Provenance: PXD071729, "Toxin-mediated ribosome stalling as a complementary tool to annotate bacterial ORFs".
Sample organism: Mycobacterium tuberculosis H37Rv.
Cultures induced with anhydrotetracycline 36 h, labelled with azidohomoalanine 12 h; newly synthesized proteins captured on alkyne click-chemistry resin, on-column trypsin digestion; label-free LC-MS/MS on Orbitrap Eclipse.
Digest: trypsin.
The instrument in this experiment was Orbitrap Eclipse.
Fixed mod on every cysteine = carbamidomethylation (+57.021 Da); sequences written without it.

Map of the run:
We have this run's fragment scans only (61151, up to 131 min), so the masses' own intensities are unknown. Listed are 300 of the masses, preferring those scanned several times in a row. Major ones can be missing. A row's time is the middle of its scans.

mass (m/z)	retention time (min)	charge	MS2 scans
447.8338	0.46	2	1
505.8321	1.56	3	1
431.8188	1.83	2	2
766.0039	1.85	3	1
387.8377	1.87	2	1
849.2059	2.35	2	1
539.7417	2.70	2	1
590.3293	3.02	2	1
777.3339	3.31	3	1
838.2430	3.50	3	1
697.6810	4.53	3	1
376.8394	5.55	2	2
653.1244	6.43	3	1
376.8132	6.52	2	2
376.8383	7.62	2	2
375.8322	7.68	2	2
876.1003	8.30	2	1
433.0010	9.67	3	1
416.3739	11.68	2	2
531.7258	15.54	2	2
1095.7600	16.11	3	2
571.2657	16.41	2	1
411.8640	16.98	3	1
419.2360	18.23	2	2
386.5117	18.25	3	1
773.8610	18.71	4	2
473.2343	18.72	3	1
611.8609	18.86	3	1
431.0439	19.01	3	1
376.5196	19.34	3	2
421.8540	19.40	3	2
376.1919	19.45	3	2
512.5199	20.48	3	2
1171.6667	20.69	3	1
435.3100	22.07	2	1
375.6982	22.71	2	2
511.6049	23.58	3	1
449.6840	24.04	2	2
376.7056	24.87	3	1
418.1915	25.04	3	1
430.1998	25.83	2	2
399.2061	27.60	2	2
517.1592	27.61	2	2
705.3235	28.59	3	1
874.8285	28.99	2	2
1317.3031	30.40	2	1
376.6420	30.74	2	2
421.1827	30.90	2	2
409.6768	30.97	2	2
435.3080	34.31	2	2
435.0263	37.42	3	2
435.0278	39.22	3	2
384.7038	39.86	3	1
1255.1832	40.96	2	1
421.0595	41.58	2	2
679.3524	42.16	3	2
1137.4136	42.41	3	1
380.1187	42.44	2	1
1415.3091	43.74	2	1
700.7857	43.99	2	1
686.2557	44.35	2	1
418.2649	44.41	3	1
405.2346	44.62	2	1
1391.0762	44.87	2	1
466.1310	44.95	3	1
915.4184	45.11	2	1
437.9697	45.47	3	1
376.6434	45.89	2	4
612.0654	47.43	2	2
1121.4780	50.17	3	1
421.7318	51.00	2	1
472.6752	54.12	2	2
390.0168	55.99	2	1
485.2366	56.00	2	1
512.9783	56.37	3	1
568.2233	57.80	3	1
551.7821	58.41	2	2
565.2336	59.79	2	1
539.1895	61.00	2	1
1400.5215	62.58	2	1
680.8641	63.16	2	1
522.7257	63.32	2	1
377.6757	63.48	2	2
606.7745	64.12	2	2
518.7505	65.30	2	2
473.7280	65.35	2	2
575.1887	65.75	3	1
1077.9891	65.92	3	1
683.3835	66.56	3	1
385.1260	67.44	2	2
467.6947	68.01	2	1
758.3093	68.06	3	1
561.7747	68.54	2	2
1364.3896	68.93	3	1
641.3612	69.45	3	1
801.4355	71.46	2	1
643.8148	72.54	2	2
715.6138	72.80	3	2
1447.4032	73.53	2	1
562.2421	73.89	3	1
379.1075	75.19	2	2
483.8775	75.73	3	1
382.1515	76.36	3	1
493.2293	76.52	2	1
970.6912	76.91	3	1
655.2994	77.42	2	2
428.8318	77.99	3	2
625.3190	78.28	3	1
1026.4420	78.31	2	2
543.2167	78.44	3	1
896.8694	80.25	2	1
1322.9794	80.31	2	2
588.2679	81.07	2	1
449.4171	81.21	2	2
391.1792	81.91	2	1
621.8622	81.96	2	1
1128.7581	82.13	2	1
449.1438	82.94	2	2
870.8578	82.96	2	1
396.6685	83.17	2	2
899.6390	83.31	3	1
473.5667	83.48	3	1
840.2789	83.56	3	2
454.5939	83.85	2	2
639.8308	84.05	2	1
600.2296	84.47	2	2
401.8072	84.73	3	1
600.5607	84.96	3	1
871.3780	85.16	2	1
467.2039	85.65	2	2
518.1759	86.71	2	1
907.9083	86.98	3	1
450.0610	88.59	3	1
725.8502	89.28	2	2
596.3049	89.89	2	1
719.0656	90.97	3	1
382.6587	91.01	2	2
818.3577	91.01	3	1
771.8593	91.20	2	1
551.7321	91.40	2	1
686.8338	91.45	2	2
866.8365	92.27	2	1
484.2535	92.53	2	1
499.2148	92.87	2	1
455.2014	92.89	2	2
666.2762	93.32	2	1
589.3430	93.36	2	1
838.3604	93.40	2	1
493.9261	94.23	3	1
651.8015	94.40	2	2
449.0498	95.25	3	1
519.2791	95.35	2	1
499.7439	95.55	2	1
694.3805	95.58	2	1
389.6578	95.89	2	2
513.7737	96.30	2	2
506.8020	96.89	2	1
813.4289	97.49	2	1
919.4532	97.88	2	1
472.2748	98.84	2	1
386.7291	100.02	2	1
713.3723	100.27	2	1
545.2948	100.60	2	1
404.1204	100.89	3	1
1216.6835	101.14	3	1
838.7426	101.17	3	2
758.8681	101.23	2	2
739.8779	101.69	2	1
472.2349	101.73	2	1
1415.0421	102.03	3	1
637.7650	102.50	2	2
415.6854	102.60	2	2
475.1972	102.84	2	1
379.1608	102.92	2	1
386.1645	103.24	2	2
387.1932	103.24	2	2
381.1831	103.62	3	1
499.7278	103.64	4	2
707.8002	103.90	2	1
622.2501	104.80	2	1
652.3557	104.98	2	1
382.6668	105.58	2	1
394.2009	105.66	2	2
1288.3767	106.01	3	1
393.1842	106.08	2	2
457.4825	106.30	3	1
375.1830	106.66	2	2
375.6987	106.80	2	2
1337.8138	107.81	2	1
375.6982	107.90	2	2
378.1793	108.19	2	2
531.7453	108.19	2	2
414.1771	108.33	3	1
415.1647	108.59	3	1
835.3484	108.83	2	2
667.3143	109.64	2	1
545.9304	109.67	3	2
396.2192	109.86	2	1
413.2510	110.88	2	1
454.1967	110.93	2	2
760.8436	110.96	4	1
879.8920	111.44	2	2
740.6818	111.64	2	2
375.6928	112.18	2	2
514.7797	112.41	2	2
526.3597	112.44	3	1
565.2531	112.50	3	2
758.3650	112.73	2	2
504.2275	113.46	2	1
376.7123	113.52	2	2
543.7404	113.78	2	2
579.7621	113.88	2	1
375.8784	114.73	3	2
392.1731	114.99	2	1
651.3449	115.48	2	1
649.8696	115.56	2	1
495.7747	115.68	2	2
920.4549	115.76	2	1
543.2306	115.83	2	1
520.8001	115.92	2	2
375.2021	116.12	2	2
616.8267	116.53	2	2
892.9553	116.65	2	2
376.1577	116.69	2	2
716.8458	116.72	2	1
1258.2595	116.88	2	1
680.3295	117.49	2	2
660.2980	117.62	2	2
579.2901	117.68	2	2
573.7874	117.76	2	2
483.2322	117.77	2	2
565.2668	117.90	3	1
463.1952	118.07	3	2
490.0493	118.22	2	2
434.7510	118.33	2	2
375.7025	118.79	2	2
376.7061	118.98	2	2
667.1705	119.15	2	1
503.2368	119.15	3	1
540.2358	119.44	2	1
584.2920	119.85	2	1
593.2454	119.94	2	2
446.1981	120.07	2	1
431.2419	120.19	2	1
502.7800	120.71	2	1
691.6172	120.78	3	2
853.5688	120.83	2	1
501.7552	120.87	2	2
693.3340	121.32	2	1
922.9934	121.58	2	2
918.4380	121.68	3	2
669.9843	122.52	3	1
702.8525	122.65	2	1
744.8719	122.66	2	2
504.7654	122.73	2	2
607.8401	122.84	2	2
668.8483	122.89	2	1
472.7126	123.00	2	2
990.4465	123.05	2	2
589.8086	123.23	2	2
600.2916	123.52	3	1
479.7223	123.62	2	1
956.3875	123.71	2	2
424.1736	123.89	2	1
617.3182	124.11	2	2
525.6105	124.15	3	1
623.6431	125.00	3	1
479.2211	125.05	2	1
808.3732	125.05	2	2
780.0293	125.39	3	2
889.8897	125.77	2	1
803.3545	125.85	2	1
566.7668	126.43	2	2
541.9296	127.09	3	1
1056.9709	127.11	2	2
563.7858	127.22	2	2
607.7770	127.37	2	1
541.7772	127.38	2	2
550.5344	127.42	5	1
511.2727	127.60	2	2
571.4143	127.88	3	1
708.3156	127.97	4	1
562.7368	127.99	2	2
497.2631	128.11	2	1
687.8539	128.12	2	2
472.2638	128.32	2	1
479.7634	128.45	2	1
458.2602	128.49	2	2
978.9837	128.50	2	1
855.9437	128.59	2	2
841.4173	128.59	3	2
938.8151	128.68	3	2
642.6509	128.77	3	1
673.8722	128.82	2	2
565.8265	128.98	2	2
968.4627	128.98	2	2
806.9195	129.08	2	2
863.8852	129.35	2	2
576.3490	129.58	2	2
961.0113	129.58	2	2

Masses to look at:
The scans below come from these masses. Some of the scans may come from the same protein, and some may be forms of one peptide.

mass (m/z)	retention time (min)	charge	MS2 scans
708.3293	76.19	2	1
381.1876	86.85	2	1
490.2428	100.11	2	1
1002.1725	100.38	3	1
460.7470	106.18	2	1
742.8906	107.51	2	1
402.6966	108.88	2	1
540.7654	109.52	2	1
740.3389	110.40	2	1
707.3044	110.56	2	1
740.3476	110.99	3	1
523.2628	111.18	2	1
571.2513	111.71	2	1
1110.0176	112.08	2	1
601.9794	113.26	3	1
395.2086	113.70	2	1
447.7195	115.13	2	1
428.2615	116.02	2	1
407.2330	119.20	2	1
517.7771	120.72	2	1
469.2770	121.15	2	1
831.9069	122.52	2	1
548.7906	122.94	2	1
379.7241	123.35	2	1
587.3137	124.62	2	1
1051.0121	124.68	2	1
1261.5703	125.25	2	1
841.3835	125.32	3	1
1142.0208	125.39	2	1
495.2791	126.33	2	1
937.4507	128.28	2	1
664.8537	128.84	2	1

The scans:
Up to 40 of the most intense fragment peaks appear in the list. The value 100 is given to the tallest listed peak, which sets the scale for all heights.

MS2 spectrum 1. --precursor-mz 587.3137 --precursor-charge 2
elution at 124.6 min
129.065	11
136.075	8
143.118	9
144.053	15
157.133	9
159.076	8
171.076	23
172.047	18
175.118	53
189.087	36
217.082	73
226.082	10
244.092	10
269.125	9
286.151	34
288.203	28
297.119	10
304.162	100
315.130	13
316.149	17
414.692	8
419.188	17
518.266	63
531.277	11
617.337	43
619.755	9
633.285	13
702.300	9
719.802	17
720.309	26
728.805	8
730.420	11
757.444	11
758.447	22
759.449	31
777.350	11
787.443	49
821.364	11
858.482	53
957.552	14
Proposed peptide: SEVAGLVGANTR (99%)
Interpreted peaks:
129.065	11 = AG internal
136.075	8 = n/a
143.118	9 = n/a
144.053	15 = n/a
157.133	9 = n/a
159.076	8 = n/a
171.076	23 = n/a
172.047	18 = n/a
175.118	53 = y1
189.087	36 = a2
217.082	73 = b2
226.082	10 = n/a
244.092	10 = n/a
269.125	9 = n/a
286.151	34 = n/a
288.203	28 = n/a
297.119	10 = n/a
304.162	100 = n/a
315.130	13 = n/a
316.149	17 = b3
414.692	8 = n/a
419.188	17 = n/a
518.266	63 = y5
531.277	11 = n/a
617.337	43 = y6
619.755	9 = n/a
633.285	13 = n/a
702.300	9 = n/a
719.802	17 = n/a
720.309	26 = n/a
728.805	8 = n/a
730.420	11 = y7
757.444	11 = n/a
758.447	22 = n/a
759.449	31 = n/a
777.350	11 = n/a
787.443	49 = y8
821.364	11 = n/a
858.482	53 = y9
957.552	14 = y10

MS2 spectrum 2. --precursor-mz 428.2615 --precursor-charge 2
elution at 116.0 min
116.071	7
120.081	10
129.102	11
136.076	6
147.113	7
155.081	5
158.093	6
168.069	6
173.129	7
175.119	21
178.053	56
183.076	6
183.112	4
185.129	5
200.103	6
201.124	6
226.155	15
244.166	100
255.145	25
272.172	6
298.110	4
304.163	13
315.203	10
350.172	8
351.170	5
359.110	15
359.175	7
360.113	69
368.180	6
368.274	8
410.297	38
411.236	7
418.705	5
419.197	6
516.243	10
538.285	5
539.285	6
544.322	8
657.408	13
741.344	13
Proposed peptide: [Acetyl]-RIVAAGAR (70%)
Interpreted peaks:
116.071	7 = n/a
120.081	10 = n/a
129.102	11 = n/a
136.076	6 = n/a
147.113	7 = n/a
155.081	5 = n/a
158.093	6 = y1-NH3
168.069	6 = n/a
173.129	7 = n/a
175.119	21 = y1
178.053	56 = n/a
183.076	6 = n/a
183.112	4 = n/a
185.129	5 = n/a
200.103	6 = n/a
201.124	6 = n/a
226.155	15 = n/a
244.166	100 = n/a
255.145	25 = n/a
272.172	6 = n/a
298.110	4 = n/a
304.163	13 = n/a
315.203	10 = n/a
350.172	8 = n/a
351.170	5 = n/a
359.110	15 = n/a
359.175	7 = n/a
360.113	69 = n/a
368.180	6 = n/a
368.274	8 = n/a
410.297	38 = n/a
411.236	7 = n/a
418.705	5 = n/a
419.197	6 = n/a
516.243	10 = n/a
538.285	5 = n/a
539.285	6 = n/a
544.322	8 = y6
657.408	13 = y7
741.344	13 = n/a

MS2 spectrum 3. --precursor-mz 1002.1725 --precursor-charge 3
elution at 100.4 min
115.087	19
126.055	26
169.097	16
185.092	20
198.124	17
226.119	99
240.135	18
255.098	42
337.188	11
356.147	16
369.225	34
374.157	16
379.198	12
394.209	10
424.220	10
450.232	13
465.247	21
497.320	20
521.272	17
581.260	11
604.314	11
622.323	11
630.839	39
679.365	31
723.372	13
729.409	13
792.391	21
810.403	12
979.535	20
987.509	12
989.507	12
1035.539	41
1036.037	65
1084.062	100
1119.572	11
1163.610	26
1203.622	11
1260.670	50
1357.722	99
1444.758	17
Proposed peptide: [Acetyl]-TETPQPAAPPPSAATTSPPPSPQQEKPPR (90%)
Interpreted peaks:
115.087	19 = n/a
126.055	26 = n/a
169.097	16 = PA internal
185.092	20 = PS internal
198.124	17 = PQ-CO internal
226.119	99 = PQ internal
240.135	18 = PAA internal
255.098	42 = b2-H2O
337.188	11 = PAAP internal
356.147	16 = b3-H2O
369.225	34 = y3
374.157	16 = b3
379.198	12 = PPPS internal
394.209	10 = PQPA internal
424.220	10 = TPQP internal
450.232	13 = PPPSA internal
465.247	21 = PQPAA internal
497.320	20 = y4
521.272	17 = PPPSAA internal
581.260	11 = b5-H2O
604.314	11 = n/a
622.323	11 = y11-NH3++
630.839	39 = y11++
679.365	31 = y12++
723.372	13 = n/a
729.409	13 = n/a
792.391	21 = n/a
810.403	12 = n/a
979.535	20 = y8
987.509	12 = n/a
989.507	12 = n/a
1035.539	41 = y20++
1036.037	65 = y20++ isotope
1084.062	100 = y21++
1119.572	11 = y22++
1163.610	26 = y10
1203.622	11 = y24++
1260.670	50 = y11
1357.722	99 = y12
1444.758	17 = y13

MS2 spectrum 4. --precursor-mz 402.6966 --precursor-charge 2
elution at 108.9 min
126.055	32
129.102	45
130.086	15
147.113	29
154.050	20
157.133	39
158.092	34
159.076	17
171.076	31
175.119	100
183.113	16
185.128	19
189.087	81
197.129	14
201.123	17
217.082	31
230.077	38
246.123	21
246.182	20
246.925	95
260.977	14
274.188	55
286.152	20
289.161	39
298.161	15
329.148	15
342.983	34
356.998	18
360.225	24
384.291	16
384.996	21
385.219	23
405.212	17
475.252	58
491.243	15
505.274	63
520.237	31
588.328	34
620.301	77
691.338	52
Proposed peptide: GNLDTER (90%)
Interpreted peaks:
126.055	32 = n/a
129.102	45 = n/a
130.086	15 = n/a
147.113	29 = n/a
154.050	20 = n/a
157.133	39 = n/a
158.092	34 = y1-NH3
159.076	17 = n/a
171.076	31 = n/a
175.119	100 = y1
183.113	16 = n/a
185.128	19 = n/a
189.087	81 = n/a
197.129	14 = n/a
201.123	17 = n/a
217.082	31 = n/a
230.077	38 = n/a
246.123	21 = n/a
246.182	20 = n/a
246.925	95 = n/a
260.977	14 = n/a
274.188	55 = n/a
286.152	20 = y2-H2O
289.161	39 = n/a
298.161	15 = n/a
329.148	15 = n/a
342.983	34 = n/a
356.998	18 = n/a
360.225	24 = n/a
384.291	16 = n/a
384.996	21 = n/a
385.219	23 = n/a
405.212	17 = y3
475.252	58 = n/a
491.243	15 = n/a
505.274	63 = n/a
520.237	31 = y4
588.328	34 = n/a
620.301	77 = n/a
691.338	52 = n/a

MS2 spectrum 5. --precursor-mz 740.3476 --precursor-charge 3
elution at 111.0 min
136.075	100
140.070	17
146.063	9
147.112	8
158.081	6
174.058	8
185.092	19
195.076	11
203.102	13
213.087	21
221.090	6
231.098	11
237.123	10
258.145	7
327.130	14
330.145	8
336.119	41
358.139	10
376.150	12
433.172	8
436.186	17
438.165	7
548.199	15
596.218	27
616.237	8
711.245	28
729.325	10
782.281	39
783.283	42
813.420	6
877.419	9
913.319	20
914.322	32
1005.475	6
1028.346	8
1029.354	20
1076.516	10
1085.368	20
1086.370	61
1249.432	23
Proposed peptide: [Acetyl]-MQPGGDMSALLAQAQQM[Oxidation]QQK (90%)
Interpreted peaks:
136.075	100 = n/a
140.070	17 = n/a
146.063	9 = a1
147.112	8 = y1
158.081	6 = n/a
174.058	8 = b1
185.092	19 = n/a
195.076	11 = n/a
203.102	13 = n/a
213.087	21 = n/a
221.090	6 = n/a
231.098	11 = n/a
237.123	10 = n/a
258.145	7 = y2-NH3
327.130	14 = n/a
330.145	8 = n/a
336.119	41 = n/a
358.139	10 = n/a
376.150	12 = n/a
433.172	8 = n/a
436.186	17 = n/a
438.165	7 = n/a
548.199	15 = n/a
596.218	27 = n/a
616.237	8 = n/a
711.245	28 = n/a
729.325	10 = n/a
782.281	39 = n/a
783.283	42 = n/a
813.420	6 = y7-CH4SO
877.419	9 = y7
913.319	20 = n/a
914.322	32 = n/a
1005.475	6 = y8
1028.346	8 = n/a
1029.354	20 = n/a
1076.516	10 = y9
1085.368	20 = n/a
1086.370	61 = n/a
1249.432	23 = n/a

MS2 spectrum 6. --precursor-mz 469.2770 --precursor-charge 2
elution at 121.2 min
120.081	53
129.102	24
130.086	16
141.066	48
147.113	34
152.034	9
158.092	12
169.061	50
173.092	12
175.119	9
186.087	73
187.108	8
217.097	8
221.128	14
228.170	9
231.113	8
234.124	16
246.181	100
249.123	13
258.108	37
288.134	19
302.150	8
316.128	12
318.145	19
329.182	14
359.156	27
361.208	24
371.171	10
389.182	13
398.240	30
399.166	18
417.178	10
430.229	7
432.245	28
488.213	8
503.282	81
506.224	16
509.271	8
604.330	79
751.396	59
Proposed peptide: LGQIQPPGK (90%)
Interpreted peaks:
120.081	53 = n/a
129.102	24 = y1-H2O
130.086	16 = y1-NH3
141.066	48 = n/a
147.113	34 = y1
152.034	9 = n/a
158.092	12 = n/a
169.061	50 = n/a
173.092	12 = n/a
175.119	9 = n/a
186.087	73 = n/a
187.108	8 = y2-NH3
217.097	8 = n/a
221.128	14 = n/a
228.170	9 = n/a
231.113	8 = n/a
234.124	16 = n/a
246.181	100 = n/a
249.123	13 = n/a
258.108	37 = n/a
288.134	19 = n/a
302.150	8 = n/a
316.128	12 = n/a
318.145	19 = n/a
329.182	14 = n/a
359.156	27 = n/a
361.208	24 = n/a
371.171	10 = n/a
389.182	13 = n/a
398.240	30 = y4
399.166	18 = n/a
417.178	10 = n/a
430.229	7 = n/a
432.245	28 = n/a
488.213	8 = n/a
503.282	81 = n/a
506.224	16 = n/a
509.271	8 = y5-NH3
604.330	79 = n/a
751.396	59 = n/a
Probably co-isolated: ANFTAADVK, charge 2, m/z 468.74; its peaks: 186.087 (b2); 246.181 (y2); 361.208 (y3); 432.245 (y4); 503.282 (y5); 604.330 (y6); 751.396 (y7)

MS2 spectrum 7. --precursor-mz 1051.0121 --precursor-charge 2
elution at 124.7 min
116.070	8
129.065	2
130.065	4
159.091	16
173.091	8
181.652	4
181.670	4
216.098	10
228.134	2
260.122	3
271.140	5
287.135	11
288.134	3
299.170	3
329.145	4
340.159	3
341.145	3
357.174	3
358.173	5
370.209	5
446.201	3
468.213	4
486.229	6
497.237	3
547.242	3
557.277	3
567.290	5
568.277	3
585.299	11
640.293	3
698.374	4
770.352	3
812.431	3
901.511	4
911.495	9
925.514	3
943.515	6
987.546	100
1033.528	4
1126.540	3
Proposed peptide: SQAAQVINVAEQLDSTWSGP (99%)
Interpreted peaks:
116.070	8 = y1
129.065	2 = n/a
130.065	4 = n/a
159.091	16 = imm(W)
173.091	8 = y2
181.652	4 = n/a
181.670	4 = n/a
216.098	10 = b2
228.134	2 = QV internal
260.122	3 = y3
271.140	5 = QAA internal
287.135	11 = b3
288.134	3 = TW internal
299.170	3 = AQV internal
329.145	4 = AEQ internal
340.159	3 = b4-H2O
341.145	3 = b4-NH3
357.174	3 = QLD internal
358.173	5 = b4
370.209	5 = AAQV internal
446.201	3 = y4
468.213	4 = b5-H2O
486.229	6 = b5
497.237	3 = n/a
547.242	3 = y5
557.277	3 = n/a
567.290	5 = b6-H2O
568.277	3 = b6-NH3
585.299	11 = b6
640.293	3 = n/a
698.374	4 = b7
770.352	3 = n/a
812.431	3 = b8
901.511	4 = n/a
911.495	9 = b9
925.514	3 = n/a
943.515	6 = n/a
987.546	100 = n/a
1033.528	4 = n/a
1126.540	3 = n/a

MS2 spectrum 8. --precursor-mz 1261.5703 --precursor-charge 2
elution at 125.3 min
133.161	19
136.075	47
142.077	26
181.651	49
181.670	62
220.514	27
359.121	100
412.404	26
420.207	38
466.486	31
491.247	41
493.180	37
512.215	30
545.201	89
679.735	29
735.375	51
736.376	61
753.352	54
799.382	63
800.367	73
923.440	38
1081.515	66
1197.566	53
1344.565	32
Proposed peptide: DDQWVEPSDQLQGTAVFDATGDK (90%)
Interpreted peaks:
133.161	19 = n/a
136.075	47 = n/a
142.077	26 = n/a
181.651	49 = n/a
181.670	62 = n/a
220.514	27 = n/a
359.121	100 = b3
412.404	26 = n/a
420.207	38 = y4
466.486	31 = n/a
491.247	41 = y5
493.180	37 = n/a
512.215	30 = n/a
545.201	89 = b4
679.735	29 = n/a
735.375	51 = n/a
736.376	61 = n/a
753.352	54 = y7
799.382	63 = n/a
800.367	73 = n/a
923.440	38 = y9
1081.515	66 = y11
1197.566	53 = n/a
1344.565	32 = n/a

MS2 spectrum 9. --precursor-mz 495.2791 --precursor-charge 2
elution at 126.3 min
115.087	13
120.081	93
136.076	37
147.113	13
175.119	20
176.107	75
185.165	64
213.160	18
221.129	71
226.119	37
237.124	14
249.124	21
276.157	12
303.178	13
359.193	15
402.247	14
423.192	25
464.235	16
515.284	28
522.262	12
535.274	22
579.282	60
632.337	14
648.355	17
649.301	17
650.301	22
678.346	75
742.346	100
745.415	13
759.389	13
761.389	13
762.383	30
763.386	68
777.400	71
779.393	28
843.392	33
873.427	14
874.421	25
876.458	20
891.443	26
Proposed peptide: LVEIASTEK (99%)
Interpreted peaks:
115.087	13 = n/a
120.081	93 = n/a
136.076	37 = n/a
147.113	13 = y1
175.119	20 = n/a
176.107	75 = n/a
185.165	64 = a2
213.160	18 = b2
221.129	71 = n/a
226.119	37 = n/a
237.124	14 = n/a
249.124	21 = n/a
276.157	12 = y2
303.178	13 = n/a
359.193	15 = y3-H2O
402.247	14 = n/a
423.192	25 = n/a
464.235	16 = y4
515.284	28 = n/a
522.262	12 = n/a
535.274	22 = y5
579.282	60 = n/a
632.337	14 = n/a
648.355	17 = y6
649.301	17 = n/a
650.301	22 = n/a
678.346	75 = n/a
742.346	100 = n/a
745.415	13 = n/a
759.389	13 = y7-H2O
761.389	13 = n/a
762.383	30 = n/a
763.386	68 = n/a
777.400	71 = y7
779.393	28 = n/a
843.392	33 = n/a
873.427	14 = n/a
874.421	25 = n/a
876.458	20 = n/a
891.443	26 = n/a
Probably co-isolated: FTYGVM[Oxidation]EK, charge 2, m/z 495.73; its peaks: 249.124 (b2); 423.192 (y3); 522.262 (y4); 579.282 (y5); 742.346 (y6); 843.392 (y7)

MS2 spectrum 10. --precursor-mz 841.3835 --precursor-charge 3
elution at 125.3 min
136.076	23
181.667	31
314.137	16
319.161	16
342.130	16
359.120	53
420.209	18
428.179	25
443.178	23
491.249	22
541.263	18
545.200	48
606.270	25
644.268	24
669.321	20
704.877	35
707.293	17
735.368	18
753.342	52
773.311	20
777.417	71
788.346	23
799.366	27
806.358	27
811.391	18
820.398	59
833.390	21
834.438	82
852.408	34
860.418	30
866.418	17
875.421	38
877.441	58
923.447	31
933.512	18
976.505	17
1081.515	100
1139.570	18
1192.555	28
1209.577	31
The same neutral mass as scan 8, in a different charge state and at about the same time. Shared peaks include that scan's b3, b4, y4, y5, y7, y9 and y11.
Proposed peptide: DDQWVEPSDQLQGTAVFDATGDK (99%)
Interpreted peaks:
136.076	23 = n/a
181.667	31 = n/a
314.137	16 = EPS internal
319.161	16 = y3
342.130	16 = n/a
359.120	53 = b3
420.209	18 = y4
428.179	25 = PSDQ internal
443.178	23 = n/a
491.249	22 = y5
541.263	18 = y11++
545.200	48 = b4
606.270	25 = y6
644.268	24 = b5
669.321	20 = PSDQLQ internal
704.877	35 = n/a
707.293	17 = n/a
735.368	18 = n/a
753.342	52 = y7
773.311	20 = b6
777.417	71 = n/a
788.346	23 = n/a
799.366	27 = n/a
806.358	27 = n/a
811.391	18 = n/a
820.398	59 = n/a
833.390	21 = n/a
834.438	82 = n/a
852.408	34 = y8
860.418	30 = n/a
866.418	17 = y17-H2O++
875.421	38 = y17++
877.441	58 = n/a
923.447	31 = y9
933.512	18 = n/a
976.505	17 = n/a
1081.515	100 = y11
1139.570	18 = n/a
1192.555	28 = y12-NH3
1209.577	31 = y12

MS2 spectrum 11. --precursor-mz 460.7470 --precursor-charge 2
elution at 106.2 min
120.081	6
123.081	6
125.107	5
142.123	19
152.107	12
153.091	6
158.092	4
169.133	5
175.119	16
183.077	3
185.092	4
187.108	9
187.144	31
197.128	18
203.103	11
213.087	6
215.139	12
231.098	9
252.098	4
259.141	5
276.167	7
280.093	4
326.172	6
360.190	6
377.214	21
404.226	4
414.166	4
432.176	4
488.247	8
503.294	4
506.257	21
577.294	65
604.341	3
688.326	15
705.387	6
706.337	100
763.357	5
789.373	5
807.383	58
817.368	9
Proposed peptide: DVTTVASAR at M+1 (90%)
Interpreted peaks:
120.081	6 = n/a
123.081	6 = n/a
125.107	5 = n/a
142.123	19 = n/a
152.107	12 = n/a
153.091	6 = n/a
158.092	4 = y1-NH3
169.133	5 = n/a
175.119	16 = y1
183.077	3 = n/a
185.092	4 = n/a
187.108	9 = a2
187.144	31 = n/a
197.128	18 = n/a
203.103	11 = n/a
213.087	6 = n/a
215.139	12 = n/a
231.098	9 = n/a
252.098	4 = n/a
259.141	5 = n/a
276.167	7 = n/a
280.093	4 = n/a
326.172	6 = n/a
360.190	6 = n/a
377.214	21 = n/a
404.226	4 = y4
414.166	4 = n/a
432.176	4 = n/a
488.247	8 = n/a
503.294	4 = y5
506.257	21 = n/a
577.294	65 = n/a
604.341	3 = y6
688.326	15 = n/a
705.387	6 = y7
706.337	100 = n/a
763.357	5 = n/a
789.373	5 = n/a
807.383	58 = n/a
817.368	9 = n/a

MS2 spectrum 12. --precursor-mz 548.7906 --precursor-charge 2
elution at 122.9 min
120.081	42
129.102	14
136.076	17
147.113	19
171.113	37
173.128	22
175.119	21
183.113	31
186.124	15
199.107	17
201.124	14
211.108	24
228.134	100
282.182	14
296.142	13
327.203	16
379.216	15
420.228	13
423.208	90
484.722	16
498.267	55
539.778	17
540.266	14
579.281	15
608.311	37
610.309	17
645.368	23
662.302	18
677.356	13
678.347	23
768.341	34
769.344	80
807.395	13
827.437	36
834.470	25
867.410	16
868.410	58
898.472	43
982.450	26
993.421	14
Proposed peptide: TPAGVM[Oxidation]ITYK (90%)
Interpreted peaks:
120.081	42 = n/a
129.102	14 = y1-H2O
136.076	17 = imm(Y)
147.113	19 = y1
171.113	37 = a2
173.128	22 = n/a
175.119	21 = n/a
183.113	31 = n/a
186.124	15 = n/a
199.107	17 = b2
201.124	14 = n/a
211.108	24 = n/a
228.134	100 = AGV internal
282.182	14 = n/a
296.142	13 = n/a
327.203	16 = n/a
379.216	15 = n/a
420.228	13 = n/a
423.208	90 = n/a
484.722	16 = n/a
498.267	55 = y9++
539.778	17 = parent-H2O++
540.266	14 = n/a
579.281	15 = n/a
608.311	37 = n/a
610.309	17 = n/a
645.368	23 = n/a
662.302	18 = n/a
677.356	13 = n/a
678.347	23 = n/a
768.341	34 = n/a
769.344	80 = n/a
807.395	13 = n/a
827.437	36 = y7
834.470	25 = y8-CH4SO
867.410	16 = n/a
868.410	58 = n/a
898.472	43 = y8
982.450	26 = n/a
993.421	14 = n/a

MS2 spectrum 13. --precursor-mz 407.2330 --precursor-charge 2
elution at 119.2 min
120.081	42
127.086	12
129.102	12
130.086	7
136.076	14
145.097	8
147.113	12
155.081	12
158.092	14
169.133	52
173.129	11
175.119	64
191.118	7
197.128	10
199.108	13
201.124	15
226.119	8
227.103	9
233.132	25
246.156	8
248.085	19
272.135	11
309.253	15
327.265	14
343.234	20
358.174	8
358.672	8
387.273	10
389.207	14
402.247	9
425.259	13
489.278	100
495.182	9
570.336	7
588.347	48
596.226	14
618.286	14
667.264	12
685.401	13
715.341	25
Proposed peptide: AGPVSINR (99%)
Interpreted peaks:
120.081	42 = n/a
127.086	12 = n/a
129.102	12 = n/a
130.086	7 = n/a
136.076	14 = n/a
145.097	8 = n/a
147.113	12 = n/a
155.081	12 = n/a
158.092	14 = y1-NH3
169.133	52 = n/a
173.129	11 = n/a
175.119	64 = y1
191.118	7 = n/a
197.128	10 = n/a
199.108	13 = n/a
201.124	15 = n/a
226.119	8 = b3
227.103	9 = n/a
233.132	25 = n/a
246.156	8 = n/a
248.085	19 = n/a
272.135	11 = y2-NH3
309.253	15 = n/a
327.265	14 = n/a
343.234	20 = n/a
358.174	8 = n/a
358.672	8 = n/a
387.273	10 = n/a
389.207	14 = n/a
402.247	9 = y3
425.259	13 = n/a
489.278	100 = y4
495.182	9 = n/a
570.336	7 = y5-H2O
588.347	48 = y5
596.226	14 = n/a
618.286	14 = n/a
667.264	12 = n/a
685.401	13 = y6
715.341	25 = n/a

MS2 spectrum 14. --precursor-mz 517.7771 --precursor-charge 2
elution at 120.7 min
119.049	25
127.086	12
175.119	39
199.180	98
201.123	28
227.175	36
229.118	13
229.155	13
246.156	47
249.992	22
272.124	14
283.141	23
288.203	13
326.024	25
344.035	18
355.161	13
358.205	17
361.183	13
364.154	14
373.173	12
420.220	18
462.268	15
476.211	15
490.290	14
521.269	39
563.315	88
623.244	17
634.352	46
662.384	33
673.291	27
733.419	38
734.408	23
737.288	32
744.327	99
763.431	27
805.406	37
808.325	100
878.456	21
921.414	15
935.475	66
Proposed peptide: VGDTVTSLSR (99%)
Interpreted peaks:
119.049	25 = n/a
127.086	12 = n/a
175.119	39 = y1
199.180	98 = n/a
201.123	28 = n/a
227.175	36 = n/a
229.118	13 = n/a
229.155	13 = n/a
246.156	47 = n/a
249.992	22 = n/a
272.124	14 = b3
283.141	23 = n/a
288.203	13 = n/a
326.024	25 = n/a
344.035	18 = n/a
355.161	13 = b4-H2O
358.205	17 = y3-NH3
361.183	13 = n/a
364.154	14 = n/a
373.173	12 = b4
420.220	18 = n/a
462.268	15 = y4
476.211	15 = n/a
490.290	14 = n/a
521.269	39 = n/a
563.315	88 = y5
623.244	17 = n/a
634.352	46 = n/a
662.384	33 = y6
673.291	27 = n/a
733.419	38 = n/a
734.408	23 = n/a
737.288	32 = n/a
744.327	99 = n/a
763.431	27 = y7
805.406	37 = n/a
808.325	100 = n/a
878.456	21 = y8
921.414	15 = n/a
935.475	66 = y9
Probably co-isolated: LLANM[Oxidation]DDAR, charge 2, m/z 517.75; its peaks: 227.175 (b2); 246.156 (y2); 361.183 (y3); 476.211 (y4); 623.244 (y5); 737.288 (y6); 808.325 (y7); 921.414 (y8)

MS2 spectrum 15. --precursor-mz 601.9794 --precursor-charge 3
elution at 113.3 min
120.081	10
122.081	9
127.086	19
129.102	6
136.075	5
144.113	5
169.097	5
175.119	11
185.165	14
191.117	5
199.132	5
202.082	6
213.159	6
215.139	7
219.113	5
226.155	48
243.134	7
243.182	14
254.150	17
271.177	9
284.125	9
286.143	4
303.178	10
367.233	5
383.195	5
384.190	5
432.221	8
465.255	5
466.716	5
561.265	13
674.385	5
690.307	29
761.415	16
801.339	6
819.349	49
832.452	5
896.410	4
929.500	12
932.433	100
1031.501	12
Proposed peptide: FATTAPATNPASASAVQAK (90%)
Interpreted peaks:
120.081	10 = imm(F)
122.081	9 = n/a
127.086	19 = n/a
129.102	6 = y1-H2O
136.075	5 = n/a
144.113	5 = n/a
169.097	5 = n/a
175.119	11 = n/a
185.165	14 = n/a
191.117	5 = a2
199.132	5 = n/a
202.082	6 = n/a
213.159	6 = n/a
215.139	7 = n/a
219.113	5 = b2
226.155	48 = n/a
243.134	7 = n/a
243.182	14 = n/a
254.150	17 = n/a
271.177	9 = n/a
284.125	9 = n/a
286.143	4 = n/a
303.178	10 = n/a
367.233	5 = n/a
383.195	5 = n/a
384.190	5 = n/a
432.221	8 = n/a
465.255	5 = y10++
466.716	5 = n/a
561.265	13 = n/a
674.385	5 = y7
690.307	29 = n/a
761.415	16 = y8
801.339	6 = n/a
819.349	49 = n/a
832.452	5 = y9
896.410	4 = n/a
929.500	12 = y10
932.433	100 = n/a
1031.501	12 = n/a

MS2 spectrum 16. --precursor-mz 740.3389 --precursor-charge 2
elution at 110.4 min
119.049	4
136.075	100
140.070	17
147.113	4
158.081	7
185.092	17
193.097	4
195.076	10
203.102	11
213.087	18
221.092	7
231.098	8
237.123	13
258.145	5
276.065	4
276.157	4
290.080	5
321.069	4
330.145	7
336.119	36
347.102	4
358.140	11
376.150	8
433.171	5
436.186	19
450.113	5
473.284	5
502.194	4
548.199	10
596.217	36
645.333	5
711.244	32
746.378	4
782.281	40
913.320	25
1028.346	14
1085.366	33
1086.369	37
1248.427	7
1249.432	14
Proposed peptide: EGTEGPYTGN[Deamidated]GGAIR (50%) / ETGEGPYTGN[Deamidated]GGAIR (5%)
The order of two neighbouring residues is in doubt.
Interpreted peaks for the leading candidate:
119.049	4 = n/a
136.075	100 = imm(Y)
140.070	17 = n/a
147.113	4 = n/a
158.081	7 = n/a
185.092	17 = n/a
193.097	4 = n/a
195.076	10 = n/a
203.102	11 = n/a
213.087	18 = n/a
221.092	7 = n/a
231.098	8 = n/a
237.123	13 = n/a
258.145	5 = n/a
276.065	4 = n/a
276.157	4 = n/a
290.080	5 = n/a
321.069	4 = n/a
330.145	7 = n/a
336.119	36 = n/a
347.102	4 = n/a
358.140	11 = n/a
376.150	8 = n/a
433.171	5 = n/a
436.186	19 = n/a
450.113	5 = n/a
473.284	5 = y5
502.194	4 = n/a
548.199	10 = n/a
596.217	36 = n/a
645.333	5 = y7
711.244	32 = n/a
746.378	4 = y8
782.281	40 = n/a
913.320	25 = n/a
1028.346	14 = n/a
1085.366	33 = n/a
1086.369	37 = n/a
1248.427	7 = n/a
1249.432	14 = n/a

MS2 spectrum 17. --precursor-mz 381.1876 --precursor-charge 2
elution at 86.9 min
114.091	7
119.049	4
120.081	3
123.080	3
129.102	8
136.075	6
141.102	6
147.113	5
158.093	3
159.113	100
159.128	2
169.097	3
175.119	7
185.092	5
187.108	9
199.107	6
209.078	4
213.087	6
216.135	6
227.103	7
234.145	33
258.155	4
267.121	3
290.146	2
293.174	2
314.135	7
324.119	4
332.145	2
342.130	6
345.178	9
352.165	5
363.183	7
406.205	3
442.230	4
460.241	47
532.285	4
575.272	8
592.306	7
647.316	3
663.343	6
Proposed peptide: SVDPESK (99%)
Interpreted peaks:
114.091	7 = n/a
119.049	4 = n/a
120.081	3 = n/a
123.080	3 = n/a
129.102	8 = y1-H2O
136.075	6 = n/a
141.102	6 = n/a
147.113	5 = y1
158.093	3 = n/a
159.113	100 = a2
159.128	2 = n/a
169.097	3 = b2-H2O
175.119	7 = n/a
185.092	5 = DP-CO internal
187.108	9 = b2
199.107	6 = PE-CO internal
209.078	4 = n/a
213.087	6 = DP internal
216.135	6 = y2-H2O
227.103	7 = PE internal
234.145	33 = y2
258.155	4 = n/a
267.121	3 = n/a
290.146	2 = n/a
293.174	2 = n/a
314.135	7 = PES internal
324.119	4 = DPE-H2O internal
332.145	2 = n/a
342.130	6 = DPE internal
345.178	9 = y3-H2O
352.165	5 = n/a
363.183	7 = n/a
406.205	3 = n/a
442.230	4 = y4-H2O
460.241	47 = y4
532.285	4 = n/a
575.272	8 = y5
592.306	7 = n/a
647.316	3 = n/a
663.343	6 = n/a

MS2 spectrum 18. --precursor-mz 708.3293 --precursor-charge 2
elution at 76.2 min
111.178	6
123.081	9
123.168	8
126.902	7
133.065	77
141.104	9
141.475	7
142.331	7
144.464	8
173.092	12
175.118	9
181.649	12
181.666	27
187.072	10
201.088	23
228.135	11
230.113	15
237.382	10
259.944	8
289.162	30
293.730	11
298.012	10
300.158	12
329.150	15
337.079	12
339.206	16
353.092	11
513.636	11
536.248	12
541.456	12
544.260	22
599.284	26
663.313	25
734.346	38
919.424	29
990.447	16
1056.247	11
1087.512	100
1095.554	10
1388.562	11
Proposed peptide: AEQPAGQAGTTDNR (99%)
Interpreted peaks:
111.178	6 = n/a
123.081	9 = n/a
123.168	8 = n/a
126.902	7 = n/a
133.065	77 = n/a
141.104	9 = n/a
141.475	7 = n/a
142.331	7 = n/a
144.464	8 = n/a
173.092	12 = a2
175.118	9 = y1
181.649	12 = n/a
181.666	27 = n/a
187.072	10 = n/a
201.088	23 = b2
228.135	11 = n/a
230.113	15 = AGT internal
237.382	10 = n/a
259.944	8 = n/a
289.162	30 = y2
293.730	11 = n/a
298.012	10 = n/a
300.158	12 = n/a
329.150	15 = b3
337.079	12 = n/a
339.206	16 = n/a
353.092	11 = n/a
513.636	11 = n/a
536.248	12 = b6-H2O
541.456	12 = n/a
544.260	22 = y11++
599.284	26 = y12-H2O++
663.313	25 = y6
734.346	38 = y7
919.424	29 = y9
990.447	16 = y10
1056.247	11 = n/a
1087.512	100 = y11
1095.554	10 = n/a
1388.562	11 = n/a

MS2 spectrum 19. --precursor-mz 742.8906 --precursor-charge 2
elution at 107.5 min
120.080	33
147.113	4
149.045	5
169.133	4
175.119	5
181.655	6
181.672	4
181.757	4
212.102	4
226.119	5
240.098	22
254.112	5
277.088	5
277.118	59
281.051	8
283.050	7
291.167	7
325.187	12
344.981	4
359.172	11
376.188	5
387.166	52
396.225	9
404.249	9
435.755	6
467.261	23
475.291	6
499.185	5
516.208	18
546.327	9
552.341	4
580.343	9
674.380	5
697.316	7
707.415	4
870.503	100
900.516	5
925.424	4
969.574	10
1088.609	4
Proposed peptide: [Gln->pyro-Glu]-QQFEVPVQAAIGSK (99%)
Interpreted peaks:
120.080	33 = imm(F)
147.113	4 = y1
149.045	5 = n/a
169.133	4 = n/a
175.119	5 = n/a
181.655	6 = n/a
181.672	4 = n/a
181.757	4 = n/a
212.102	4 = a2
226.119	5 = n/a
240.098	22 = b2
254.112	5 = n/a
277.088	5 = n/a
277.118	59 = FE internal
281.051	8 = n/a
283.050	7 = n/a
291.167	7 = y3
325.187	12 = PVQ internal
344.981	4 = n/a
359.172	11 = a3
376.188	5 = FEV internal
387.166	52 = b3
396.225	9 = PVQA internal
404.249	9 = y4
435.755	6 = y9++
467.261	23 = PVQAA internal
475.291	6 = y5
499.185	5 = b4-NH3
516.208	18 = b4
546.327	9 = y6
552.341	4 = n/a
580.343	9 = PVQAAI internal
674.380	5 = y7
697.316	7 = n/a
707.415	4 = n/a
870.503	100 = y9
900.516	5 = n/a
925.424	4 = n/a
969.574	10 = y10
1088.609	4 = n/a

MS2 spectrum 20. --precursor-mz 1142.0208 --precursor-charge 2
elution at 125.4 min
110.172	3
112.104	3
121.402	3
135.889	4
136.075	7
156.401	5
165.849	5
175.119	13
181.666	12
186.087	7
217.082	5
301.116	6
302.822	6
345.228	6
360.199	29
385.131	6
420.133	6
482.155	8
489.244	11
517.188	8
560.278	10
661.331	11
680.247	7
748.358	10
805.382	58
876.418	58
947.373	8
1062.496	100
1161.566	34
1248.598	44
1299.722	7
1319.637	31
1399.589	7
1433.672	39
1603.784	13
Proposed peptide: ANDTDYGLNASVWAGSTAEGQR (99%)
Interpreted peaks:
110.172	3 = n/a
112.104	3 = n/a
121.402	3 = n/a
135.889	4 = n/a
136.075	7 = imm(Y)
156.401	5 = n/a
165.849	5 = n/a
175.119	13 = y1
181.666	12 = n/a
186.087	7 = b2
217.082	5 = DT internal
301.116	6 = b3
302.822	6 = n/a
345.228	6 = n/a
360.199	29 = y3
385.131	6 = b4-NH3
420.133	6 = n/a
482.155	8 = n/a
489.244	11 = y4
517.188	8 = b5
560.278	10 = y5
661.331	11 = y6
680.247	7 = b6
748.358	10 = y7
805.382	58 = y8
876.418	58 = y9
947.373	8 = b9-NH3
1062.496	100 = y10
1161.566	34 = y11
1248.598	44 = y12
1299.722	7 = n/a
1319.637	31 = y13
1399.589	7 = n/a
1433.672	39 = y14
1603.784	13 = y16

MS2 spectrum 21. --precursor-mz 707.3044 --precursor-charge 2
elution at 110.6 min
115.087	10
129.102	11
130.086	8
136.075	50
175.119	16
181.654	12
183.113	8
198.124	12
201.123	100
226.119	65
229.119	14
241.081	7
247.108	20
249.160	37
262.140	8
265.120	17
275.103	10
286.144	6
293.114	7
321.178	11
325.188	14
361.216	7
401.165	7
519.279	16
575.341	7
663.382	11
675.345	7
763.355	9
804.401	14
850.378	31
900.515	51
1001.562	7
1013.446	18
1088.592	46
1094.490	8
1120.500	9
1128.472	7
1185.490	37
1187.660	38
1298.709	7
Proposed peptide: DIGDYSEDSAVDK (99%)
Interpreted peaks:
115.087	10 = n/a
129.102	11 = y1-H2O
130.086	8 = y1-NH3
136.075	50 = imm(Y)
175.119	16 = n/a
181.654	12 = n/a
183.113	8 = n/a
198.124	12 = n/a
201.123	100 = a2
226.119	65 = n/a
229.119	14 = b2
241.081	7 = n/a
247.108	20 = n/a
249.160	37 = n/a
262.140	8 = y2
265.120	17 = n/a
275.103	10 = n/a
286.144	6 = b3
293.114	7 = n/a
321.178	11 = n/a
325.188	14 = n/a
361.216	7 = n/a
401.165	7 = b4
519.279	16 = y5
575.341	7 = n/a
663.382	11 = n/a
675.345	7 = n/a
763.355	9 = y7
804.401	14 = n/a
850.378	31 = y8
900.515	51 = n/a
1001.562	7 = n/a
1013.446	18 = y9
1088.592	46 = n/a
1094.490	8 = n/a
1120.500	9 = n/a
1128.472	7 = y10
1185.490	37 = y11
1187.660	38 = n/a
1298.709	7 = n/a

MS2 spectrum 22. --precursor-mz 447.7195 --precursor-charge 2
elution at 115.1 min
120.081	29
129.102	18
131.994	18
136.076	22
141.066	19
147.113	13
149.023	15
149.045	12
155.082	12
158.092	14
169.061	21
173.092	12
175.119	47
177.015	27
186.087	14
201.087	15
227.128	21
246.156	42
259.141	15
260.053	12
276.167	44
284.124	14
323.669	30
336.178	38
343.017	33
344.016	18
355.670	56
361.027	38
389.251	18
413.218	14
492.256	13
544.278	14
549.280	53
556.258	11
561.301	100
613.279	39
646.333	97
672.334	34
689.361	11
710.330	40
Proposed peptide: none found

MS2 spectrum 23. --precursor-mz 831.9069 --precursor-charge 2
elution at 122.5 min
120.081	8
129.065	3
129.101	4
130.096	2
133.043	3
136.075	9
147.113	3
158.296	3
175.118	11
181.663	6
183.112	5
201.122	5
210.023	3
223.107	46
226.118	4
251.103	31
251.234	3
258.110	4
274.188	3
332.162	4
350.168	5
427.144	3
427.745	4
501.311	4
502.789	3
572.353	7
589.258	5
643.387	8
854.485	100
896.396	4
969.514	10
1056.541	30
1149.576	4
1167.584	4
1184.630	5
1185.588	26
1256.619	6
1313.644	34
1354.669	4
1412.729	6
Proposed peptide: SYVGAESDPNAANLVR (99%)
Interpreted peaks:
120.081	8 = n/a
129.065	3 = GA internal
129.101	4 = n/a
130.096	2 = n/a
133.043	3 = n/a
136.075	9 = imm(Y)
147.113	3 = n/a
158.296	3 = n/a
175.118	11 = y1
181.663	6 = n/a
183.112	5 = n/a
201.122	5 = n/a
210.023	3 = n/a
223.107	46 = a2
226.118	4 = n/a
251.103	31 = b2
251.234	3 = n/a
258.110	4 = GAE internal
274.188	3 = y2
332.162	4 = b3-H2O
350.168	5 = b3
427.144	3 = n/a
427.745	4 = y8++
501.311	4 = y4
502.789	3 = n/a
572.353	7 = y5
589.258	5 = b6-H2O
643.387	8 = y6
854.485	100 = y8
896.396	4 = n/a
969.514	10 = y9
1056.541	30 = y10
1149.576	4 = n/a
1167.584	4 = y11-H2O
1184.630	5 = n/a
1185.588	26 = y11
1256.619	6 = y12
1313.644	34 = y13
1354.669	4 = n/a
1412.729	6 = y14

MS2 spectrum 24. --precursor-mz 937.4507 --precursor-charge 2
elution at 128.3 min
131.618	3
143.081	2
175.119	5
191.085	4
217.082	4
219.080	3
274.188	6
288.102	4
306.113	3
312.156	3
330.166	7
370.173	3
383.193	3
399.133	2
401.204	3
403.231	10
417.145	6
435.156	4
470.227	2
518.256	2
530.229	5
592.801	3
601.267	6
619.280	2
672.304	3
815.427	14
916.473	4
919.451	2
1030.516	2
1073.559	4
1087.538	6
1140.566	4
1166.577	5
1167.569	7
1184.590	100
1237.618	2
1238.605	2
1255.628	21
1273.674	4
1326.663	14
Proposed peptide: SMSELAAPGNTPSLDEVR (99%)
Interpreted peaks:
131.618	3 = n/a
143.081	2 = AA internal
175.119	5 = y1
191.085	4 = a2
217.082	4 = SE internal
219.080	3 = b2
274.188	6 = y2
288.102	4 = b3-H2O
306.113	3 = b3
312.156	3 = SEL-H2O internal
330.166	7 = SEL internal
370.173	3 = PGNT internal
383.193	3 = n/a
399.133	2 = n/a
401.204	3 = SELA internal
403.231	10 = y3
417.145	6 = b4-H2O
435.156	4 = b4
470.227	2 = n/a
518.256	2 = y4
530.229	5 = b5-H2O
592.801	3 = y11++
601.267	6 = b6-H2O
619.280	2 = b6
672.304	3 = b7-H2O
815.427	14 = y7
916.473	4 = y8
919.451	2 = n/a
1030.516	2 = y9
1073.559	4 = n/a
1087.538	6 = y10
1140.566	4 = n/a
1166.577	5 = y11-H2O
1167.569	7 = y11-NH3
1184.590	100 = y11
1237.618	2 = y12-H2O
1238.605	2 = y12-NH3
1255.628	21 = y12
1273.674	4 = n/a
1326.663	14 = y13

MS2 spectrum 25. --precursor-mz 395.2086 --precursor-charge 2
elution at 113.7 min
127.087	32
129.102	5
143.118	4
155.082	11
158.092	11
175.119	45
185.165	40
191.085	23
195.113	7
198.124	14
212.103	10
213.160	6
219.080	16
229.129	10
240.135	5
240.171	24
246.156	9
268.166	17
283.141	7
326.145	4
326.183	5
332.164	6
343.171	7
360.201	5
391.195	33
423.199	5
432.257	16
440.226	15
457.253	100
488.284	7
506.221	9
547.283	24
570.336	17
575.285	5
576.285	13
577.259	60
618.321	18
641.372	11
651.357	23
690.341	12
Proposed peptide: VIADSER (95%)
Interpreted peaks:
127.087	32 = n/a
129.102	5 = n/a
143.118	4 = n/a
155.082	11 = n/a
158.092	11 = y1-NH3
175.119	45 = y1
185.165	40 = a2
191.085	23 = n/a
195.113	7 = n/a
198.124	14 = n/a
212.103	10 = n/a
213.160	6 = b2
219.080	16 = n/a
229.129	10 = n/a
240.135	5 = n/a
240.171	24 = n/a
246.156	9 = n/a
268.166	17 = n/a
283.141	7 = n/a
326.145	4 = n/a
326.183	5 = n/a
332.164	6 = n/a
343.171	7 = n/a
360.201	5 = n/a
391.195	33 = y3
423.199	5 = n/a
432.257	16 = n/a
440.226	15 = n/a
457.253	100 = n/a
488.284	7 = n/a
506.221	9 = y4
547.283	24 = n/a
570.336	17 = n/a
575.285	5 = n/a
576.285	13 = n/a
577.259	60 = y5
618.321	18 = n/a
641.372	11 = n/a
651.357	23 = n/a
690.341	12 = y6
Probably co-isolated: M[Oxidation]ALPNAR, charge 2, m/z 394.71; its peaks: 219.080 (b2); 246.156 (y2); 332.164 (b3); 360.201 (y3); 457.253 (y4); 570.336 (y5); 641.372 (y6)

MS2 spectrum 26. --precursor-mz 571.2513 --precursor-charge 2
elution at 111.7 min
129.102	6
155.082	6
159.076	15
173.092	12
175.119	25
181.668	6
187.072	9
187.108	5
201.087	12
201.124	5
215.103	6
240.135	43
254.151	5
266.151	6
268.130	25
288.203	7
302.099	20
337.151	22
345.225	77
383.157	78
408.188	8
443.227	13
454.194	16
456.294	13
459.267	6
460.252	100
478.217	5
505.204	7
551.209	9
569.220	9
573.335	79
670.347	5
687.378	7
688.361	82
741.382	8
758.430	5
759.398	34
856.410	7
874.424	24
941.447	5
Proposed peptide: TGDSGFVSEDK (60%)
Interpreted peaks:
129.102	6 = y1-H2O
155.082	6 = n/a
159.076	15 = b2
173.092	12 = n/a
175.119	25 = n/a
181.668	6 = n/a
187.072	9 = n/a
187.108	5 = n/a
201.087	12 = n/a
201.124	5 = n/a
215.103	6 = n/a
240.135	43 = n/a
254.151	5 = n/a
266.151	6 = n/a
268.130	25 = n/a
288.203	7 = n/a
302.099	20 = n/a
337.151	22 = n/a
345.225	77 = n/a
383.157	78 = n/a
408.188	8 = n/a
443.227	13 = n/a
454.194	16 = n/a
456.294	13 = n/a
459.267	6 = n/a
460.252	100 = n/a
478.217	5 = y4
505.204	7 = n/a
551.209	9 = n/a
569.220	9 = n/a
573.335	79 = n/a
670.347	5 = n/a
687.378	7 = n/a
688.361	82 = n/a
741.382	8 = n/a
758.430	5 = n/a
759.398	34 = n/a
856.410	7 = n/a
874.424	24 = n/a
941.447	5 = n/a

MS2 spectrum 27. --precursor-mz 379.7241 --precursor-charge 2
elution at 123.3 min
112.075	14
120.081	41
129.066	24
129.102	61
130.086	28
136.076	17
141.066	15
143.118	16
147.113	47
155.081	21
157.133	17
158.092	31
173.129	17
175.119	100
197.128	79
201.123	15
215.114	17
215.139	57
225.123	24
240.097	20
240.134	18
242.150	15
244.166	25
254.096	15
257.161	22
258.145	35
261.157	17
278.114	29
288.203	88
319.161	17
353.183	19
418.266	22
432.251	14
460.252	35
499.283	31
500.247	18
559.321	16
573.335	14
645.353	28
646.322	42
Proposed peptide: LAAAIGDK (90%)
Interpreted peaks:
112.075	14 = n/a
120.081	41 = n/a
129.066	24 = n/a
129.102	61 = y1-H2O
130.086	28 = y1-NH3
136.076	17 = n/a
141.066	15 = n/a
143.118	16 = n/a
147.113	47 = y1
155.081	21 = n/a
157.133	17 = a2
158.092	31 = n/a
173.129	17 = n/a
175.119	100 = n/a
197.128	79 = n/a
201.123	15 = n/a
215.114	17 = n/a
215.139	57 = n/a
225.123	24 = n/a
240.097	20 = n/a
240.134	18 = n/a
242.150	15 = n/a
244.166	25 = n/a
254.096	15 = n/a
257.161	22 = n/a
258.145	35 = n/a
261.157	17 = n/a
278.114	29 = n/a
288.203	88 = n/a
319.161	17 = y3
353.183	19 = n/a
418.266	22 = n/a
432.251	14 = y4
460.252	35 = n/a
499.283	31 = n/a
500.247	18 = n/a
559.321	16 = n/a
573.335	14 = n/a
645.353	28 = y7
646.322	42 = n/a

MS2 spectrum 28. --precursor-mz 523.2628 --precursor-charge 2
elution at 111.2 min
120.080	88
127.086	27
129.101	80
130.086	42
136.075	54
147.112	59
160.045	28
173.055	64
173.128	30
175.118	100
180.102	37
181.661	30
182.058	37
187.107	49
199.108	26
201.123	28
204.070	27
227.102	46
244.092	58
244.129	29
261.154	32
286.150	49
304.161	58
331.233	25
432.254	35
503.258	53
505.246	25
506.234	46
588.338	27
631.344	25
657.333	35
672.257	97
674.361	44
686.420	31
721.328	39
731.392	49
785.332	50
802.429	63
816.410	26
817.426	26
Proposed peptide: DGAAGADLEVK (99%)
Interpreted peaks:
120.080	88 = n/a
127.086	27 = n/a
129.101	80 = y1-H2O
130.086	42 = y1-NH3
136.075	54 = n/a
147.112	59 = y1
160.045	28 = n/a
173.055	64 = b2
173.128	30 = n/a
175.118	100 = n/a
180.102	37 = n/a
181.661	30 = n/a
182.058	37 = n/a
187.107	49 = n/a
199.108	26 = n/a
201.123	28 = n/a
204.070	27 = n/a
227.102	46 = n/a
244.092	58 = b3
244.129	29 = n/a
261.154	32 = n/a
286.150	49 = n/a
304.161	58 = n/a
331.233	25 = n/a
432.254	35 = n/a
503.258	53 = n/a
505.246	25 = n/a
506.234	46 = n/a
588.338	27 = n/a
631.344	25 = n/a
657.333	35 = n/a
672.257	97 = n/a
674.361	44 = n/a
686.420	31 = n/a
721.328	39 = n/a
731.392	49 = y7
785.332	50 = n/a
802.429	63 = y8
816.410	26 = n/a
817.426	26 = n/a

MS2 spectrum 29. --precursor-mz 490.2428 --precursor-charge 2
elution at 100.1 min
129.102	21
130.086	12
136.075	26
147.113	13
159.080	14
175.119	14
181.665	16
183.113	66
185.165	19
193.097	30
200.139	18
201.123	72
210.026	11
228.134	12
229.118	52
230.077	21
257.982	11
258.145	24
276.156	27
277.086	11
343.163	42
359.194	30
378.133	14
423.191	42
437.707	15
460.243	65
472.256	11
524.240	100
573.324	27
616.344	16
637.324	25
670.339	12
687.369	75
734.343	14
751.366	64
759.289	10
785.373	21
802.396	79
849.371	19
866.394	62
Proposed peptide: LDNLTM[Oxidation]EK (99%)
Interpreted peaks:
129.102	21 = y1-H2O
130.086	12 = y1-NH3
136.075	26 = n/a
147.113	13 = y1
159.080	14 = n/a
175.119	14 = n/a
181.665	16 = n/a
183.113	66 = n/a
185.165	19 = n/a
193.097	30 = n/a
200.139	18 = NL-CO internal
201.123	72 = a2
210.026	11 = n/a
228.134	12 = NL internal
229.118	52 = b2
230.077	21 = DN internal
257.982	11 = n/a
258.145	24 = y2-H2O
276.156	27 = y2
277.086	11 = M[Oxidation]E internal
343.163	42 = b3
359.194	30 = y3-CH4SO
378.133	14 = TM[Oxidation]E internal
423.191	42 = y3
437.707	15 = n/a
460.243	65 = y4-CH4SO
472.256	11 = n/a
524.240	100 = y4
573.324	27 = y5-CH4SO
616.344	16 = n/a
637.324	25 = y5
670.339	12 = n/a
687.369	75 = y6-CH4SO
734.343	14 = y6-NH3
751.366	64 = y6
759.289	10 = n/a
785.373	21 = n/a
802.396	79 = y7-CH4SO
849.371	19 = y7-NH3
866.394	62 = y7

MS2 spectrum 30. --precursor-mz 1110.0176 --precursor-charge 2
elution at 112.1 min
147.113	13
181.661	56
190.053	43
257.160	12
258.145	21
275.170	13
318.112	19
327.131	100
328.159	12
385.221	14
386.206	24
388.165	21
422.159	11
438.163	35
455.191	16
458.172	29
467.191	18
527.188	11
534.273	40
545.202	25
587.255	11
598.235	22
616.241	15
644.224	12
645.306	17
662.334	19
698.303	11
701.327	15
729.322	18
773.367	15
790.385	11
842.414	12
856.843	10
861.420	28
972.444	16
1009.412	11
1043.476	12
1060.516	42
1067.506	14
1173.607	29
Proposed peptide: [Acetyl]-M[Oxidation]QPGGDMSALLAQAQQMQQK (99%)
Interpreted peaks:
147.113	13 = y1
181.661	56 = n/a
190.053	43 = b1
257.160	12 = y2-H2O
258.145	21 = y2-NH3
275.170	13 = y2
318.112	19 = b2
327.131	100 = PGGD internal
328.159	12 = QAQ internal
385.221	14 = y3-H2O
386.206	24 = y3-NH3
388.165	21 = QQM internal
422.159	11 = n/a
438.163	35 = n/a
455.191	16 = n/a
458.172	29 = PGGDM internal
467.191	18 = n/a
527.188	11 = n/a
534.273	40 = y4
545.202	25 = PGGDMS internal
587.255	11 = n/a
598.235	22 = n/a
616.241	15 = a6
644.224	12 = b6
645.306	17 = y5-NH3
662.334	19 = y5
698.303	11 = n/a
701.327	15 = n/a
729.322	18 = n/a
773.367	15 = y6-NH3
790.385	11 = y6
842.414	12 = n/a
856.843	10 = n/a
861.420	28 = y7
972.444	16 = y8-NH3
1009.412	11 = n/a
1043.476	12 = y9-NH3
1060.516	42 = y9
1067.506	14 = n/a
1173.607	29 = y10

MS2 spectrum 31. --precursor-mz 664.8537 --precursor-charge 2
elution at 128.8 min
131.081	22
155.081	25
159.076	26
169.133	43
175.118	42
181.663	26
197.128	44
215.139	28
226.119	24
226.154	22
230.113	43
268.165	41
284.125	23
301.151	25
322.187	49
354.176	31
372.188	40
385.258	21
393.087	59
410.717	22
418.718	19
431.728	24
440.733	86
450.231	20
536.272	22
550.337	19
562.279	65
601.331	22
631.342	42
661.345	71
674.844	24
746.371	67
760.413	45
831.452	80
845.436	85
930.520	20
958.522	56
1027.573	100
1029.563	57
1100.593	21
Proposed peptide: ATEPVAVVGIGCR (99%)
Interpreted peaks:
131.081	22 = n/a
155.081	25 = b2-H2O
159.076	26 = n/a
169.133	43 = n/a
175.118	42 = y1
181.663	26 = n/a
197.128	44 = n/a
215.139	28 = n/a
226.119	24 = n/a
226.154	22 = n/a
230.113	43 = n/a
268.165	41 = PVA internal
284.125	23 = b3-H2O
301.151	25 = n/a
322.187	49 = n/a
354.176	31 = n/a
372.188	40 = n/a
385.258	21 = n/a
393.087	59 = n/a
410.717	22 = n/a
418.718	19 = n/a
431.728	24 = n/a
440.733	86 = n/a
450.231	20 = n/a
536.272	22 = n/a
550.337	19 = n/a
562.279	65 = y5
601.331	22 = n/a
631.342	42 = n/a
661.345	71 = y6
674.844	24 = n/a
746.371	67 = n/a
760.413	45 = y7
831.452	80 = y8
845.436	85 = n/a
930.520	20 = y9
958.522	56 = n/a
1027.573	100 = y10
1029.563	57 = n/a
1100.593	21 = n/a
Probably co-isolated: SAAAALVDAGADAVK, charge 2, m/z 665.35; its peaks: 159.076 (b2); 230.113 (b3); 301.151 (b4); 372.188 (b5); 631.342 (y7); 746.371 (y8); 845.436 (y9); 958.522 (y10); 1029.563 (y11); 1100.593 (y12)

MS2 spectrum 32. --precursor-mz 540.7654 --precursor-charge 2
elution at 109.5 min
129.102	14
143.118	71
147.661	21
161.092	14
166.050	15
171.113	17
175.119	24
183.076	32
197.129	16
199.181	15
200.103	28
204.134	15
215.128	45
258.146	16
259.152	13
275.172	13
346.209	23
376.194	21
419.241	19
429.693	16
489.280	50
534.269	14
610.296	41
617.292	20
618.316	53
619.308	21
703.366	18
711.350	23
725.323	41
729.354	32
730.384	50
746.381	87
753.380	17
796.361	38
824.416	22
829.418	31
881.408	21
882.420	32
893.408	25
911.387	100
Proposed peptide: not identified

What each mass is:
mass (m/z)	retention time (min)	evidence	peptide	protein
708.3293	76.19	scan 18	AEQPAGQAGTTDNR	rpsE
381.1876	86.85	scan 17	SVDPESK	hadB
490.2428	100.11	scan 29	LDNLTM[Oxidation]EK	KRT9 of Homo sapiens (or a close relative), a contaminant
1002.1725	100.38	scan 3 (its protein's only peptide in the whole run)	[Acetyl]-TETPQPAAPPPSAATTSPPPSPQQEKPPR	Conserved hypothetical proline rich protein (I6YGY9) (rests on one peptide)
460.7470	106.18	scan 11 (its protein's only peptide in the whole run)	DVTTVASAR at M+1	xseA (rests on one peptide)
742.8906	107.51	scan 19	[Gln->pyro-Glu]-QQFEVPVQAAIGSK	lepA
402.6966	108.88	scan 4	GNLDTER	fadD23
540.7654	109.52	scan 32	unassigned	-
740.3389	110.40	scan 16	EGTEGPYTGN[Deamidated]GGAIR (uncertain)	leuB, if the peptide is right
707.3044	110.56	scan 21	DIGDYSEDSAVDK	Conserved protein (O53362)
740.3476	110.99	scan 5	[Acetyl]-MQPGGDMSALLAQAQQM[Oxidation]QQK	Rv3716c
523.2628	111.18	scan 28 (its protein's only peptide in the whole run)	DGAAGADLEVK	obg (rests on one peptide)
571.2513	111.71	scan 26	TGDSGFVSEDK (uncertain)	fadD23, if the peptide is right
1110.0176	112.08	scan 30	[Acetyl]-M[Oxidation]QPGGDMSALLAQAQQMQQK	Rv3716c
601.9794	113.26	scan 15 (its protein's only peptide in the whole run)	FATTAPATNPASASAVQAK	fadD6 (rests on one peptide)
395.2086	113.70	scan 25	VIADSER	Rv0472c
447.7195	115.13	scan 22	unassigned	-
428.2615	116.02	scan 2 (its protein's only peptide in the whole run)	[Acetyl]-RIVAAGAR (uncertain)	Tetratrico peptide repeat group 5 domain-containing protein (O33193), if the peptide is right (rests on one peptide)
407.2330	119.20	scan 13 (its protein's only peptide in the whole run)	AGPVSINR	Probable conserved transmembrane protein (O33206) (rests on one peptide)
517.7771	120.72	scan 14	VGDTVTSLSR	lepA
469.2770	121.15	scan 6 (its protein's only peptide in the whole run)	LGQIQPPGK	fmt (rests on one peptide)
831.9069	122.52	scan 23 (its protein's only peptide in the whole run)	SYVGAESDPNAANLVR	Possible methyltransferase (Methylase) (I6XES4) (rests on one peptide)
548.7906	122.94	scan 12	TPAGVM[Oxidation]ITYK	fadD23
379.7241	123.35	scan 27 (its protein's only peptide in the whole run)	LAAAIGDK	Glycosyltransferase involved in cell wall biogenesis (O06406) (rests on one peptide)
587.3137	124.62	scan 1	SEVAGLVGANTR	Conserved protein (O06418)
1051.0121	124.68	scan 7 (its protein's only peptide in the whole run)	SQAAQVINVAEQLDSTWSGP	Conserved protein (O53931) (rests on one peptide)
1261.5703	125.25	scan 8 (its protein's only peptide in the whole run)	DDQWVEPSDQLQGTAVFDATGDK	sigE (rests on one peptide)
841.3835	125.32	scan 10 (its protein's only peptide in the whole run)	DDQWVEPSDQLQGTAVFDATGDK	sigE (rests on one peptide)
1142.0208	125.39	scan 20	ANDTDYGLNASVWAGSTAEGQR	gabD2
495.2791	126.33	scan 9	LVEIASTEK	pstB1
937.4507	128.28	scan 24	SMSELAAPGNTPSLDEVR	pspA
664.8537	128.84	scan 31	ATEPVAVVGIGCR	Type I polyketide synthase (A0ABD4PX19)

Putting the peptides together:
- Scans 4 and 12: 2 peptides of Long-chain-fatty-acid--AMP ligase FadD23 (fadD23, P9WQ47). These scans cover residues 177-186 and 512-518 of its 584 residues. Scan 26 may belong here too.
- Scans 14 and 19: 2 peptides of Elongation factor 4 (lepA, P9WK97). These scans cover residues 317-326 and 572-585 of its 653 residues.